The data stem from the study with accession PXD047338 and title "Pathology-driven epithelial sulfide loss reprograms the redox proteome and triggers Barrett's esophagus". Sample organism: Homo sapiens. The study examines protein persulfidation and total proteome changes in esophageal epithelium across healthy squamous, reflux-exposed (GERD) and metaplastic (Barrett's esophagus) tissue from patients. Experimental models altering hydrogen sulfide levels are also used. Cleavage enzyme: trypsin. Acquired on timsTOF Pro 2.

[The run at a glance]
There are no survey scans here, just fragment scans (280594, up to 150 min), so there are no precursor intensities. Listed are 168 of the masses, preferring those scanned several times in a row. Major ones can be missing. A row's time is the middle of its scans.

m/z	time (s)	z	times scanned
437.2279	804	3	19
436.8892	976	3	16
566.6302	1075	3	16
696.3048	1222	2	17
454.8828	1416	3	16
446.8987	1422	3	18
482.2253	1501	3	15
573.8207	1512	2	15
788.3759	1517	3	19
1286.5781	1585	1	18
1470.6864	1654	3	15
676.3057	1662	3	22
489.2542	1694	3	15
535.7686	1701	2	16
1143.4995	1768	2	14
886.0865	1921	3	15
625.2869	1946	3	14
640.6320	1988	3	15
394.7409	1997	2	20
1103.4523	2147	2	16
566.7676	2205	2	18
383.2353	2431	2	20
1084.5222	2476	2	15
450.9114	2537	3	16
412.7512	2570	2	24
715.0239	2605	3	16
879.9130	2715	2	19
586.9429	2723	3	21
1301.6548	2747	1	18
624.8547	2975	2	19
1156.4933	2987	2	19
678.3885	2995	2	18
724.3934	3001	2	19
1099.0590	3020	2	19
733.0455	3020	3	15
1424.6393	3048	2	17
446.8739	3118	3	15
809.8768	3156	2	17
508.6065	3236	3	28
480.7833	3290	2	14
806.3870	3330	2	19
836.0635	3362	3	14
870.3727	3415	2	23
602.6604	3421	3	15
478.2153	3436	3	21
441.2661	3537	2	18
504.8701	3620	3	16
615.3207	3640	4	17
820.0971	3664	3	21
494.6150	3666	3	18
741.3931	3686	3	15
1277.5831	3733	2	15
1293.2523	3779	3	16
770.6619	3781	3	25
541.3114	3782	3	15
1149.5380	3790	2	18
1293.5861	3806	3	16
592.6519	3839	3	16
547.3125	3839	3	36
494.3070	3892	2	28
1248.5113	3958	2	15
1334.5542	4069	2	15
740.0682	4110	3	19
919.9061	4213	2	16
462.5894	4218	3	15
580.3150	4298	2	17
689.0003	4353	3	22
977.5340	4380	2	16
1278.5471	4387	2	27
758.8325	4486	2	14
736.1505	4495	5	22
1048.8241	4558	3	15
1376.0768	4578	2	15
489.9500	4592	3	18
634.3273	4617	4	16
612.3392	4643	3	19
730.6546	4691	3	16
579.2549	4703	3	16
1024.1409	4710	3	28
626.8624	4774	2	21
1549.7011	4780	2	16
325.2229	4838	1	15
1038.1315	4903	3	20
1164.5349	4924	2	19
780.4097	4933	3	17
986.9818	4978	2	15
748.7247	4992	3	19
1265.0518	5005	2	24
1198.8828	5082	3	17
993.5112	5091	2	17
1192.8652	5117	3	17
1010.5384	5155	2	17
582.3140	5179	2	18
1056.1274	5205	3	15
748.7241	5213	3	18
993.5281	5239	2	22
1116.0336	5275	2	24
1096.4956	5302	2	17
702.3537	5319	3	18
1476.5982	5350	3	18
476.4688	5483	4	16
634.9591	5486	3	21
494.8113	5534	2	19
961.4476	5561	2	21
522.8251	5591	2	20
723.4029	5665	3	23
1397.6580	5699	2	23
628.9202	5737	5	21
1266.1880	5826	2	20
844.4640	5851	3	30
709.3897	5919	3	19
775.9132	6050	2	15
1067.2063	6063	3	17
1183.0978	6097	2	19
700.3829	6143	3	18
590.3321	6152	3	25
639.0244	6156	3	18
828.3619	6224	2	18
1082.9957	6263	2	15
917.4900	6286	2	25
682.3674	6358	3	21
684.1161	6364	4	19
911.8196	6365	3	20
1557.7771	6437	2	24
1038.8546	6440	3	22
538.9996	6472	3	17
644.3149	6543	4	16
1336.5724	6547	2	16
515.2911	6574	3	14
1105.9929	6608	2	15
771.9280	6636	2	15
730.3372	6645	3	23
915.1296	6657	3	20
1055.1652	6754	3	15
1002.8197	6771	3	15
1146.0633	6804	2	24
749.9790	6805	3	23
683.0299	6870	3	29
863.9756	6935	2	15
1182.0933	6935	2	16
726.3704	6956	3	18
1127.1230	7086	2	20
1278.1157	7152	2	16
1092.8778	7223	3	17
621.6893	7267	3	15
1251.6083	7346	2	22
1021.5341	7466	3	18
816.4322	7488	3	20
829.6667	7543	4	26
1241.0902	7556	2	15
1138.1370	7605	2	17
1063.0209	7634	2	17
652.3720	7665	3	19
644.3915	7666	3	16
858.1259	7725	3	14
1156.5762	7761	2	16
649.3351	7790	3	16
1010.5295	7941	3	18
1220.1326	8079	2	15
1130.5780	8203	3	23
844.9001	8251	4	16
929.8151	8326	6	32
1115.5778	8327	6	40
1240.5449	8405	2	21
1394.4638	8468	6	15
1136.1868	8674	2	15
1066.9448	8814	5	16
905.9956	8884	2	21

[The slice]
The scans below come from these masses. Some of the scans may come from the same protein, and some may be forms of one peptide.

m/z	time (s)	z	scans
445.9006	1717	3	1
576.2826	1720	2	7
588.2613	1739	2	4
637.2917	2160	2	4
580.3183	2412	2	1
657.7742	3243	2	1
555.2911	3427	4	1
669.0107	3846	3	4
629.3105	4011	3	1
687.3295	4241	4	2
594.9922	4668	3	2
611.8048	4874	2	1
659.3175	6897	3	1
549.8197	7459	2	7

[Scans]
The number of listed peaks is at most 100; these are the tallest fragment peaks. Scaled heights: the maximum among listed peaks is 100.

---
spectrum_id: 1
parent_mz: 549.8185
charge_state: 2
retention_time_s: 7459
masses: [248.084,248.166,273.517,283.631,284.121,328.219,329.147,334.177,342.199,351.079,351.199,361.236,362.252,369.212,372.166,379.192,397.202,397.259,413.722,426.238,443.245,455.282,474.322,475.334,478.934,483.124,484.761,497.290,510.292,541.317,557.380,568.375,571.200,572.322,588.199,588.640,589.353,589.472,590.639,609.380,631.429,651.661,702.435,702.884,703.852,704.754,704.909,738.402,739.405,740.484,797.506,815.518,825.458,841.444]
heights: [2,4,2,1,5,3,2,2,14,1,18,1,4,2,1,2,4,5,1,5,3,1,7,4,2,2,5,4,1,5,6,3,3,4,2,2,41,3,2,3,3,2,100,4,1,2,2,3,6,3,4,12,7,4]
Putative peptide: EGPLKVAQTR (toss-up, 40%)
From: Tektin-5 (TEKT5, Q96M29), if the peptide is right
What each peak is:
ion	m/z
b3	284.121
a4	369.212
b4-H2O	379.192
b4	397.202
y6	702.435
y7-H2O	797.506
y7	815.518

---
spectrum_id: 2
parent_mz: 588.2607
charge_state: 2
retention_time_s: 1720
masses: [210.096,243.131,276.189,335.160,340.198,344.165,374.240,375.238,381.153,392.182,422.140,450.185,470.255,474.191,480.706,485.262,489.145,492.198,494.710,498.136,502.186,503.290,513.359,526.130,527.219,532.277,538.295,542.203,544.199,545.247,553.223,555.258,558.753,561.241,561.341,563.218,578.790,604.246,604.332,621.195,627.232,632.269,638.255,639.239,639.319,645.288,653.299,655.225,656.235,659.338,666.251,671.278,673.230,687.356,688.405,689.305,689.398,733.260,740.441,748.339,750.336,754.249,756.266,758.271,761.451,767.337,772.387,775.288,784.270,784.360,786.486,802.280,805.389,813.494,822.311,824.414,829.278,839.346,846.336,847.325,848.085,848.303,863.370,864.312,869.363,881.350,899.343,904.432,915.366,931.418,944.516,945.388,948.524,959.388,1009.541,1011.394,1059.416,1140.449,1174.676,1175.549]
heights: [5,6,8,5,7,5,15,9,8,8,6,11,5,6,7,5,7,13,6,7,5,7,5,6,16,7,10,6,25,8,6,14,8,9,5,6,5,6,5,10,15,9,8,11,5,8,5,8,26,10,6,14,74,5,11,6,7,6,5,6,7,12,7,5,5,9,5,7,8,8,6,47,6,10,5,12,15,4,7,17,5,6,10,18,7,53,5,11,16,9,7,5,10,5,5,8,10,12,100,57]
Putative peptide: YIDQEELNK, carrying an aluminium ion in place of three protons (+23.958 Da) at an undetermined site (very likely, 90%)
From: Heat shock protein HSP 90-beta (HSP90AB1, P08238) (or a close relative)
What each peak is:
ion	m/z
y3	374.240
y7^2+	450.185
y4	503.290
b4	544.199
b5-H2O	655.225
b5	673.230
b6-H2O	784.270
b6	802.280
y7-H2O	881.350
b7	915.366
b8-H2O	1011.394

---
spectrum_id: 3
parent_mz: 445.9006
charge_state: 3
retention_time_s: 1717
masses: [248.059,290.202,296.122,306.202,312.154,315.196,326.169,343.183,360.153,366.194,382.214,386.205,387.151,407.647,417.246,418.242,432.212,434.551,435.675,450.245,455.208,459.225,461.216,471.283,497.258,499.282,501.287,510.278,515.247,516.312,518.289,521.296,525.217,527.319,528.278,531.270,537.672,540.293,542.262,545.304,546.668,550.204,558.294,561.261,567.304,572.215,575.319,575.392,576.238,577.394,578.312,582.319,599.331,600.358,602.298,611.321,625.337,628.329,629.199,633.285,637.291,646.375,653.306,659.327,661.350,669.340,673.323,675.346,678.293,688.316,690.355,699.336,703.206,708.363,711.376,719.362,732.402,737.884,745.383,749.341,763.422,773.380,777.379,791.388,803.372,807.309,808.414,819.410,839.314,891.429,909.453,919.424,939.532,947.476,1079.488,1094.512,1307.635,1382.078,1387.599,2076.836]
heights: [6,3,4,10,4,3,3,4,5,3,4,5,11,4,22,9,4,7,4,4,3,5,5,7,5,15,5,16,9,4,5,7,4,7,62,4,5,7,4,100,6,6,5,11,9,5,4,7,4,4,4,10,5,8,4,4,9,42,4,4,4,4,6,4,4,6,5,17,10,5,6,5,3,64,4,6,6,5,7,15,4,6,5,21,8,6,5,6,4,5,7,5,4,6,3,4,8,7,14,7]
Putative peptide: LKGEAEYQEIR (near certain, 99%)
From: Nectin-1 (NECTIN1, Q15223)
What each peak is:
ion	m/z
int(KGEA)	386.205
int(GEAE)	387.151
y3	417.246
b5	499.282
y4-NH3	528.278
y4	545.304
b6	628.329
y5-H2O	690.355
y5	708.363
b7-H2O	773.380
b7	791.388
y6-H2O	819.410
y7-NH3	891.429
y9	1094.512

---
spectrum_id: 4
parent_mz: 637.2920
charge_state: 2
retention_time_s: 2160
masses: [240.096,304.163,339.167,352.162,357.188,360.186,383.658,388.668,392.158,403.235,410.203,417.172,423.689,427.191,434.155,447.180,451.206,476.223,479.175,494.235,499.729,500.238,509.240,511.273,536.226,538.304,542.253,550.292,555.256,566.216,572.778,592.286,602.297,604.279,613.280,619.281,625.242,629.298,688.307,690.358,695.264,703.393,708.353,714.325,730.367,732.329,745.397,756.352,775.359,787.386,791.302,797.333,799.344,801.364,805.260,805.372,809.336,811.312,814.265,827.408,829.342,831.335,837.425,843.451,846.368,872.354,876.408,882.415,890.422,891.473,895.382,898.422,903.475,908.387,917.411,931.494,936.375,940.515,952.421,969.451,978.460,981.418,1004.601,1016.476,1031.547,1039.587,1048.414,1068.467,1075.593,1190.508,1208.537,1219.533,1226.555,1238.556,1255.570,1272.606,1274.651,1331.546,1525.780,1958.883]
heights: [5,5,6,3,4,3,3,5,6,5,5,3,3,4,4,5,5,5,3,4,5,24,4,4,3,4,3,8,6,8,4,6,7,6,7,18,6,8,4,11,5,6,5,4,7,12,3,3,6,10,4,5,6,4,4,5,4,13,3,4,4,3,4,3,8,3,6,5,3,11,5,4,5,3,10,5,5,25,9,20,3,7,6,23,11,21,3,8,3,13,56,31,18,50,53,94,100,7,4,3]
Putative peptide: unassigned

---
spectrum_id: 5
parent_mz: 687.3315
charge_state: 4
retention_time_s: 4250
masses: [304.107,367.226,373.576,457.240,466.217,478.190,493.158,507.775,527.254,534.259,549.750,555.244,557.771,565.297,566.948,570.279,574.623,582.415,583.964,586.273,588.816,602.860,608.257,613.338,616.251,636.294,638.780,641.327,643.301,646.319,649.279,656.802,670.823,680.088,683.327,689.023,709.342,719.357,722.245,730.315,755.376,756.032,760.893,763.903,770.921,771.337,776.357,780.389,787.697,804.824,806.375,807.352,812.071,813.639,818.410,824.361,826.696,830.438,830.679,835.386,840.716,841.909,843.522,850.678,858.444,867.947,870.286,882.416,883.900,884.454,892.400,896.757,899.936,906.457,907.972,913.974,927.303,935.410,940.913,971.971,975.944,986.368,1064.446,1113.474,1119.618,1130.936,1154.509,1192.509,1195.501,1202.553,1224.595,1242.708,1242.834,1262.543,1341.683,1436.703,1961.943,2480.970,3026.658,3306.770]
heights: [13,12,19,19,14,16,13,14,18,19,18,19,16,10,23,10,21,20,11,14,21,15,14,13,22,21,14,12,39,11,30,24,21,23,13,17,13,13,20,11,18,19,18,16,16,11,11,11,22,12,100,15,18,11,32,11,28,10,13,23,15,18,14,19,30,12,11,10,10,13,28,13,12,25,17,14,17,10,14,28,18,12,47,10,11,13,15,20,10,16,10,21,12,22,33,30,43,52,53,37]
Putative peptide: TKPIW[Oxidation]TRNPDDITQEEYGEFYK (long shot, 30%) / TKP[Oxidation]IWTRNPDDITQEEYGEFYK (long shot, 5%)
The site of the modification is ambiguous.
From: Heat shock protein HSP 90-beta (HSP90AB1, P08238), if the peptide is right
What each peak is, taking the likeliest candidate:
ion	m/z
y3	457.240
y4	586.273
y10-NH3^2+	638.780
y5	643.301
b11^2+	670.823
y6	806.375
y19^3+	807.352
b14^2+	841.909
y21^3+	882.416
b15^2+	906.457
y7	935.410
y8	1064.446
y9	1192.509
b12-NH3	1436.703

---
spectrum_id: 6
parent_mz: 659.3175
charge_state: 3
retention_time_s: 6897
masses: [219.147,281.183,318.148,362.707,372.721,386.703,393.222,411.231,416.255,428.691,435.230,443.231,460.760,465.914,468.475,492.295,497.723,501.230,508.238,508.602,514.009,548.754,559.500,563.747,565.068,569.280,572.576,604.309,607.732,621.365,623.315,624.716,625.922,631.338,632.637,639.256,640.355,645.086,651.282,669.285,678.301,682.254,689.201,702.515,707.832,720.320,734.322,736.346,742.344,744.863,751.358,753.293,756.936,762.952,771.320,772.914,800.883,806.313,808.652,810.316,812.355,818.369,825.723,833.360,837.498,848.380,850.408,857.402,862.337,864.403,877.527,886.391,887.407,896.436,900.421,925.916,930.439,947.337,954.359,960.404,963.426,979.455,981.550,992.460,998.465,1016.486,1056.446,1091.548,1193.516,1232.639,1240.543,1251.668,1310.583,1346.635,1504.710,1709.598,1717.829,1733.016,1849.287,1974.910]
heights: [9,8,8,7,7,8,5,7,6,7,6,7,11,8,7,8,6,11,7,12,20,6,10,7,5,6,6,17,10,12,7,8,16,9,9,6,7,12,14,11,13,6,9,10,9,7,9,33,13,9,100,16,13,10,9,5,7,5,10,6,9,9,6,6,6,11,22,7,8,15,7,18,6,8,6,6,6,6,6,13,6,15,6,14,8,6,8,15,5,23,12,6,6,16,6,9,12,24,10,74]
Putative peptide: VFEVSLADLQNDEVAFR with an aluminium ion in place of three protons (+23.958 Da); the site is not settled (very likely, 90%)
From: Small ribosomal subunit protein eS1 (RPS3A, P61247)
What each peak is:
ion	m/z
a2	219.147
y3	393.222
y4	492.295
y5-NH3	604.309
y11^2+	651.282
y12^2+	707.832
y13-H2O^2+	742.344
y13^2+	751.358
y14^2+	800.883
y7	850.408
y16-NH3^2+	930.439
b9	998.465
y9	1091.548

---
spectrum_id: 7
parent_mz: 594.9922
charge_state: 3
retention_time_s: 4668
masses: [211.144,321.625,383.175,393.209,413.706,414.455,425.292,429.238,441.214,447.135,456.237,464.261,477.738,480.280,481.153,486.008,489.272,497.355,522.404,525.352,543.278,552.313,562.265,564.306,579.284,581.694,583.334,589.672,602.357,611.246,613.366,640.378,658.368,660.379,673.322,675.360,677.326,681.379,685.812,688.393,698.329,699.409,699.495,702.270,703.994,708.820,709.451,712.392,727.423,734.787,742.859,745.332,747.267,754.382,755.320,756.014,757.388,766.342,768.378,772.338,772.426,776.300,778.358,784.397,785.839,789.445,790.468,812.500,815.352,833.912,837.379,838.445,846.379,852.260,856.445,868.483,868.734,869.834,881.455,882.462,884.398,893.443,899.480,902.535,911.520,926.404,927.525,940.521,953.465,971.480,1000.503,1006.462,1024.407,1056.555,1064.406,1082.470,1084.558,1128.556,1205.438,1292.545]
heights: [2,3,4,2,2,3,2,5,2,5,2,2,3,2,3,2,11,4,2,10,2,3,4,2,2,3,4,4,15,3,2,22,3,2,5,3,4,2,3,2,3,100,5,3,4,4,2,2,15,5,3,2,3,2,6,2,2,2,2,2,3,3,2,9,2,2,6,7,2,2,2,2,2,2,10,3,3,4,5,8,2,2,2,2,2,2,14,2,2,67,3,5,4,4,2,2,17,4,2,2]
Putative peptide: IRGVVDSEDLPLNISR (near certain, 99%)
From: Heat shock protein HSP 90-beta (HSP90AB1, P08238) (or a close relative)
What each peak is:
ion	m/z
int(LP)	211.144
int(DSED)	447.135
y8^2+	464.261
b9-NH3^2+	477.738
y4	489.272
a5	497.355
b5	525.352
y5	602.357
b6	640.378
y6	699.409
b7	727.423
y14^2+	757.388
y7	812.500
b8-H2O	838.445
b8	856.445
y8	927.525
b9-H2O	953.465
b9	971.480
y9	1056.555
b10	1084.558

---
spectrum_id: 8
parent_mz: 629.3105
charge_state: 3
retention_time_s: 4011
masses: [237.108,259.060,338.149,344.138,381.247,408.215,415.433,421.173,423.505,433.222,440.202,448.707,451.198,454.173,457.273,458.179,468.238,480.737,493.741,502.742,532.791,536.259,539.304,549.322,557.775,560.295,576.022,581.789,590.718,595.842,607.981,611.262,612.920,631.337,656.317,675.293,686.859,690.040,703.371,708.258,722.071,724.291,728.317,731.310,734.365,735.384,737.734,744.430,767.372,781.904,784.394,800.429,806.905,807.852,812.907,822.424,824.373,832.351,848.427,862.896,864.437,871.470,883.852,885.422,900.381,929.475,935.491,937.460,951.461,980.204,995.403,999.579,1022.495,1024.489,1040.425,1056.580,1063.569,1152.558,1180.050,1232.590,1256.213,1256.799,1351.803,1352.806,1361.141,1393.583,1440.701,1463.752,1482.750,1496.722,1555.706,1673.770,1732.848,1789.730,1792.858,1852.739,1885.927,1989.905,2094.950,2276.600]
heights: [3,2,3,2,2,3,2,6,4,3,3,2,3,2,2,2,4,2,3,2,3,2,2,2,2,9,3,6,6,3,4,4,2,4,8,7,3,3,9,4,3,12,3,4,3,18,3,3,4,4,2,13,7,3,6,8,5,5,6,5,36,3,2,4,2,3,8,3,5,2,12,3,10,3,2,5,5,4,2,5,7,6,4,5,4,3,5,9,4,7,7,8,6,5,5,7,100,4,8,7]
Putative peptide: no confident match

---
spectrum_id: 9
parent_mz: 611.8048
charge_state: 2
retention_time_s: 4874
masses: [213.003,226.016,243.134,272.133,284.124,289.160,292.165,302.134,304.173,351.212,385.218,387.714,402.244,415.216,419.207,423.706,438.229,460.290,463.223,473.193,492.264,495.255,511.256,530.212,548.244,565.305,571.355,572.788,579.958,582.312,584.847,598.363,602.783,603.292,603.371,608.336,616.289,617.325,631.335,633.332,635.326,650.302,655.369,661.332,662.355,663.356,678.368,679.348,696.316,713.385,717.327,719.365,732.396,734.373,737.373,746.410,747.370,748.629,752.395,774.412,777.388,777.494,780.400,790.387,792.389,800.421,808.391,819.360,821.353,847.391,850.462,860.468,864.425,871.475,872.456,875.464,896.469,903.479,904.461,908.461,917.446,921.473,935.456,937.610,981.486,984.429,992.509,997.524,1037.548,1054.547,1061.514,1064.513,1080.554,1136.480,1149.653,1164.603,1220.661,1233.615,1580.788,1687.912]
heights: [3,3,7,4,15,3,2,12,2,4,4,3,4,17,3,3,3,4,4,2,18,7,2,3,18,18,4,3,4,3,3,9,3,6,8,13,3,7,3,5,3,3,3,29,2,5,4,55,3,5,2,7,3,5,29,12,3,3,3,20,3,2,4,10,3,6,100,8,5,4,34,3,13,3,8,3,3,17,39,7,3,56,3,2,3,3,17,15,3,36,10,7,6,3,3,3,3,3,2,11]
Putative peptide: [Acetyl]-TSALENYINR (near certain, 99%)
From: U6 snRNA-associated Sm-like protein LSm8 (LSM8, O95777)
What each peak is:
ion	m/z
int(LE)	243.134
y2-NH3	272.133
b3-H2O	284.124
y2	289.160
b3	302.134
y3-NH3	385.218
y3	402.244
b4	415.216
y4	565.305
parent-NH3^2+	603.292
y5	679.348
y6	808.391
y7	921.473
y8	992.509

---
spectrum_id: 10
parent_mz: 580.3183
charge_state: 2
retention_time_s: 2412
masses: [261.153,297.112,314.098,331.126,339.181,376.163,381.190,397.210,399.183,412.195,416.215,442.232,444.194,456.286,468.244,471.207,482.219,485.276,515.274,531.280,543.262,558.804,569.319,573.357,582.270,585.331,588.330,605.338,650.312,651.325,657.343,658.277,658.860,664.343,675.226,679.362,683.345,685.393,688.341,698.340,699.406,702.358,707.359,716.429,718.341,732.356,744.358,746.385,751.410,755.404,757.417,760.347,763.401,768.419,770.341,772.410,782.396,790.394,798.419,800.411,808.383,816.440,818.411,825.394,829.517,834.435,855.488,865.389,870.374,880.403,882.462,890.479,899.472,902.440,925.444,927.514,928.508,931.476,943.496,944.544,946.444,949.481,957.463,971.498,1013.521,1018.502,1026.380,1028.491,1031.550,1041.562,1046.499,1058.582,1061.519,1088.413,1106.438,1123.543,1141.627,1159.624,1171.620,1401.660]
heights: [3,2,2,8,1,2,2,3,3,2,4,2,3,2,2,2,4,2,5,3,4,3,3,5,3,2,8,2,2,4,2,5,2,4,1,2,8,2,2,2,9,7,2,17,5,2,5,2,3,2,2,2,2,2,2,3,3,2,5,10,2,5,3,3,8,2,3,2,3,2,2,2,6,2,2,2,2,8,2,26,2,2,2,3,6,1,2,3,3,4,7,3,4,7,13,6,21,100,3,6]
Putative peptide: TNDLKEVVNK (near certain, 99%)
From: Small ribosomal subunit protein eS1 (RPS3A, P61247)
What each peak is:
ion	m/z
y2	261.153
b3-NH3	314.098
b3	331.126
y5	588.330
b6-H2O	683.345
y6-NH3	699.406
y6	716.429
b7-H2O	782.396
b7	800.411
y7	829.517
b8-NH3	882.462
b8	899.472
y8-NH3	927.514
y8	944.544
b9	1013.521
y9-NH3	1041.562
y9	1058.582
parent	1159.624

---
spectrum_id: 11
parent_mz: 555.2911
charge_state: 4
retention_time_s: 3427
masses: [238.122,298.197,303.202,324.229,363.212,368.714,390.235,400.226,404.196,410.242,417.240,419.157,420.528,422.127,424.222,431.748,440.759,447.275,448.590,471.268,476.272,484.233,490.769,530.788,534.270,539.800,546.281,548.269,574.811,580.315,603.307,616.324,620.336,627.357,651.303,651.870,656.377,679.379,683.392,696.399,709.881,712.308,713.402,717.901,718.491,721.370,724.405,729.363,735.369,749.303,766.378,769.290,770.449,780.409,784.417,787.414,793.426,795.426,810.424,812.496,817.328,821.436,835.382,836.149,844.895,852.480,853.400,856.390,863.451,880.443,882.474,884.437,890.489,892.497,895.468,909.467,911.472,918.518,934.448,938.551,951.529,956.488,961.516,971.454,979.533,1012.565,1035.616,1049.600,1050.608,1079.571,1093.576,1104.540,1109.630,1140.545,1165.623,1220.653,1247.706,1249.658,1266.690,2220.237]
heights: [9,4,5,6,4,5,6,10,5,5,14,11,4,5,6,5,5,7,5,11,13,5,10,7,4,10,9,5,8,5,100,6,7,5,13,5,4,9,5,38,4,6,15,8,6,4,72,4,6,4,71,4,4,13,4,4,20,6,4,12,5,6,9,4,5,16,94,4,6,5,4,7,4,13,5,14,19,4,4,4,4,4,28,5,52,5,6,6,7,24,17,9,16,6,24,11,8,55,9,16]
Putative peptide: GRKEPGVPASVSTVSYGELER (near certain, 99%)
From: Isoform 2 of Myosin-14 (MYH14, Q7Z406-2)
What each peak is:
ion	m/z
y3	417.240
b4	471.268
b11-H2O^2+	530.788
b11^2+	539.800
y4	546.281
b12-NH3^2+	574.811
y5	603.307
b7	724.405
y6	766.378
y7-H2O	835.382
y7	853.400
b9	892.497
y8-H2O	934.448
a10	951.529
b10-H2O	961.516
b10	979.533
y10	1140.545
b12	1165.623
b13-NH3	1249.658
b13	1266.690

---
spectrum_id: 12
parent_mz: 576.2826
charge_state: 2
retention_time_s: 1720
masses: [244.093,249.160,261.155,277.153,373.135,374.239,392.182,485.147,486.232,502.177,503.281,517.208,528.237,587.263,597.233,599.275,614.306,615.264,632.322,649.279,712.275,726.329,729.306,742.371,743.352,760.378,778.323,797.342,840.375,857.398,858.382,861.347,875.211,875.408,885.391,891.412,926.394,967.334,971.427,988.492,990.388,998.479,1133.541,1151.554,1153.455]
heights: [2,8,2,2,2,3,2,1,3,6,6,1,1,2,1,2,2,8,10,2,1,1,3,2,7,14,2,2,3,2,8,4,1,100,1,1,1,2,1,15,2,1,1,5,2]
Relative to scan 2, the neutral mass is about 23.96 Da lighter. Shared peaks include that scan's y3 and y4. Moved by the same mass: that scan's b5 to 649.279, b6 to 778.323, b7 to 891.412.
Putative peptide: YIDQEELNK (near certain, 99%)
From: Heat shock protein HSP 90-beta (HSP90AB1, P08238) (or a close relative)
What each peak is:
ion	m/z
int(DQ)	244.093
a2	249.160
y2	261.155
b2	277.153
int(DQE)	373.135
y3	374.239
b3	392.182
y8-NH3^2+	486.232
int(DQEE)	502.177
y4	503.281
y5	632.322
b5	649.279
y6-H2O	742.371
y6-NH3	743.352
y6	760.378
b6	778.323
y7-H2O	857.398
y7-NH3	858.382
y7	875.408
b7	891.412
y8	988.492
parent	1151.554

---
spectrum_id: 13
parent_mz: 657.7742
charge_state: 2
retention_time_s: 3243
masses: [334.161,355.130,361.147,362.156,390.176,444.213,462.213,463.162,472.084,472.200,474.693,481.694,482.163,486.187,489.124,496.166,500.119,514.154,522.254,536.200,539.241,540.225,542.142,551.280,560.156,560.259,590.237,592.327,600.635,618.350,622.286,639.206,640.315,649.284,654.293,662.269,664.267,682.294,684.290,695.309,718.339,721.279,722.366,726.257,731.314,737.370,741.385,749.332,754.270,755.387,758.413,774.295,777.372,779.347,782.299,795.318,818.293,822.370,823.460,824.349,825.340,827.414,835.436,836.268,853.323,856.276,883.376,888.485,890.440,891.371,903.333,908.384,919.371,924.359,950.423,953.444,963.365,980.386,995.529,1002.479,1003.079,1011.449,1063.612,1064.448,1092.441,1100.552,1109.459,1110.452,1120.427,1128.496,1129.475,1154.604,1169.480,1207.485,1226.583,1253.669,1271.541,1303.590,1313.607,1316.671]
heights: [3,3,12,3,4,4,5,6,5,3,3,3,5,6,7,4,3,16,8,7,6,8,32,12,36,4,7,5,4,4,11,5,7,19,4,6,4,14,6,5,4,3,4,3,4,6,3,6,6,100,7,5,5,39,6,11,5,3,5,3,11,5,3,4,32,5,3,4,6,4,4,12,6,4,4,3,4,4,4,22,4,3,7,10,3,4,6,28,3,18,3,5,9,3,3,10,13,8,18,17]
Putative peptide: ADGYEPPVQESV plus an aluminium ion in place of three protons (+23.958 Da), site not determined (very likely, 90%)
From: Small ribosomal subunit protein eS1 (RPS3A, P61247)
What each peak is:
ion	m/z
y3	334.161
y4-H2O	444.213
y4	462.213
b5-H2O	542.142
int(PPVQE)	551.280
b5	560.156
b6-H2O	639.206
y7-H2O	737.370
b7	754.270
y7	755.387
a8	825.340
b8	853.323
y8-NH3	891.371
y8	908.384
b9-H2O	963.365
b10-H2O	1092.441
b10	1110.452
y10	1128.496

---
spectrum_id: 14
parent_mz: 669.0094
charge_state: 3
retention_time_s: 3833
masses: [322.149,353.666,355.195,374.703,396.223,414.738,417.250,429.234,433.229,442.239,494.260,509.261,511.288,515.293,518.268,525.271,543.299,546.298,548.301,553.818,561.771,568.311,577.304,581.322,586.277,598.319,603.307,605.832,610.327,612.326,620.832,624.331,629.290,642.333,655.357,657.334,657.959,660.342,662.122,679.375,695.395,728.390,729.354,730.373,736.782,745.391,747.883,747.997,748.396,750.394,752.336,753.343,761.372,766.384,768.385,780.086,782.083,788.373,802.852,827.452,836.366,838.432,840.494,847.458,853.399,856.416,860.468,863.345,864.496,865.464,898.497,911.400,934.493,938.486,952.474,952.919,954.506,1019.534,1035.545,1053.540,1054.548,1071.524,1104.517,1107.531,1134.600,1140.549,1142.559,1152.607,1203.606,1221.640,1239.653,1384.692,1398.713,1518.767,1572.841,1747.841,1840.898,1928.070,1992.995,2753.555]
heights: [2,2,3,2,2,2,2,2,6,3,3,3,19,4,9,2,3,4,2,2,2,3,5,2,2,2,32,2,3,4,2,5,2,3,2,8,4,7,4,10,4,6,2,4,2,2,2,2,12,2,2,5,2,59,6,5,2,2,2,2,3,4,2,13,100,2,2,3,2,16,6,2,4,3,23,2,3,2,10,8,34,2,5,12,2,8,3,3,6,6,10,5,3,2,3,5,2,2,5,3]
Relative to scan 11, this peptide measures about 213.13 Da lighter. Shared peaks include that scan's y3, y5, y6, y7 and y10. Moved by the same mass: that scan's b7 to 511.288 (b5 here), b9 to 679.375 (b7 here), b13 to 1053.540 (b11 here).
Putative peptide: KEPGVPASVSTVSYGELER (near certain, 99%)
From: Isoform 2 of Myosin-14 (MYH14, Q7Z406-2)
What each peak is:
ion	m/z
b3	355.195
b8-H2O^2+	374.703
y3	417.250
b5-NH3	494.260
b5	511.288
b11-H2O^2+	518.268
y4	546.298
y10-H2O^2+	561.771
b12-NH3^2+	568.311
y5-NH3	586.277
y5	603.307
b7	679.375
b15^2+	730.373
y14^2+	747.883
b8-H2O	748.396
y6	766.384
y7-NH3	836.366
b9-H2O	847.458
y7	853.399
b9	865.464
b10-H2O	934.493
y8	952.474
b11-H2O	1035.545
b11	1053.540
b12-H2O	1134.600
y10	1140.549
b12	1152.607
b13-H2O	1221.640
b13	1239.653
b14-H2O	1384.692

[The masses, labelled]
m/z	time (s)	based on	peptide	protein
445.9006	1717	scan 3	LKGEAEYQEIR	NECTIN1
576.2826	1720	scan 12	YIDQEELNK	HSP90AB1 (or a close relative)
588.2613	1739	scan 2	YIDQEELNK + an aluminium ion in place of three protons (+23.958 Da) (site open)	HSP90AB1 (or a close relative)
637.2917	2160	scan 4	unknown	-
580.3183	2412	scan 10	TNDLKEVVNK	RPS3A
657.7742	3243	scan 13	ADGYEPPVQESV plus an aluminium ion in place of three protons (+23.958 Da), site not determined	RPS3A
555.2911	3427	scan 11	GRKEPGVPASVSTVSYGELER	MYH14
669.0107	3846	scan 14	KEPGVPASVSTVSYGELER	MYH14
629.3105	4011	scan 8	unknown	-
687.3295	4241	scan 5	TKPIW[Oxidation]TRNPDDITQEEYGEFYK (only a guess)	HSP90AB1, if the peptide is right
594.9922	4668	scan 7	IRGVVDSEDLPLNISR	HSP90AB1 (or a close relative)
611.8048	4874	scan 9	[Acetyl]-TSALENYINR	LSM8
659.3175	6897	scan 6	VFEVSLADLQNDEVAFR and an aluminium ion in place of three protons (+23.958 Da), position not fixed by the fragments	RPS3A
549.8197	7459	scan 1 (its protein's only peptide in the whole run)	EGPLKVAQTR (only a guess)	TEKT5, if the peptide is right (rests on one peptide)

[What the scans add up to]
- Scans 2, 7 and 12: 2 peptides of Heat shock protein HSP 90-beta (HSP90AB1, P08238). These scans cover residues 276-284 and 377-392 of its 724 residues. Each could also come from a close relative. Scan 5 may belong here too.
- Scans 6, 10 and 13: 3 peptides of Small ribosomal subunit protein eS1 (RPS3A, P61247). These scans cover residues 66-82, 178-187 and 253-264 of its 264 residues.
- Scans 11 and 14: 2 peptides of Isoform 2 of Myosin-14 (MYH14, Q7Z406-2). These scans cover residues 224-244 of its 2036 residues.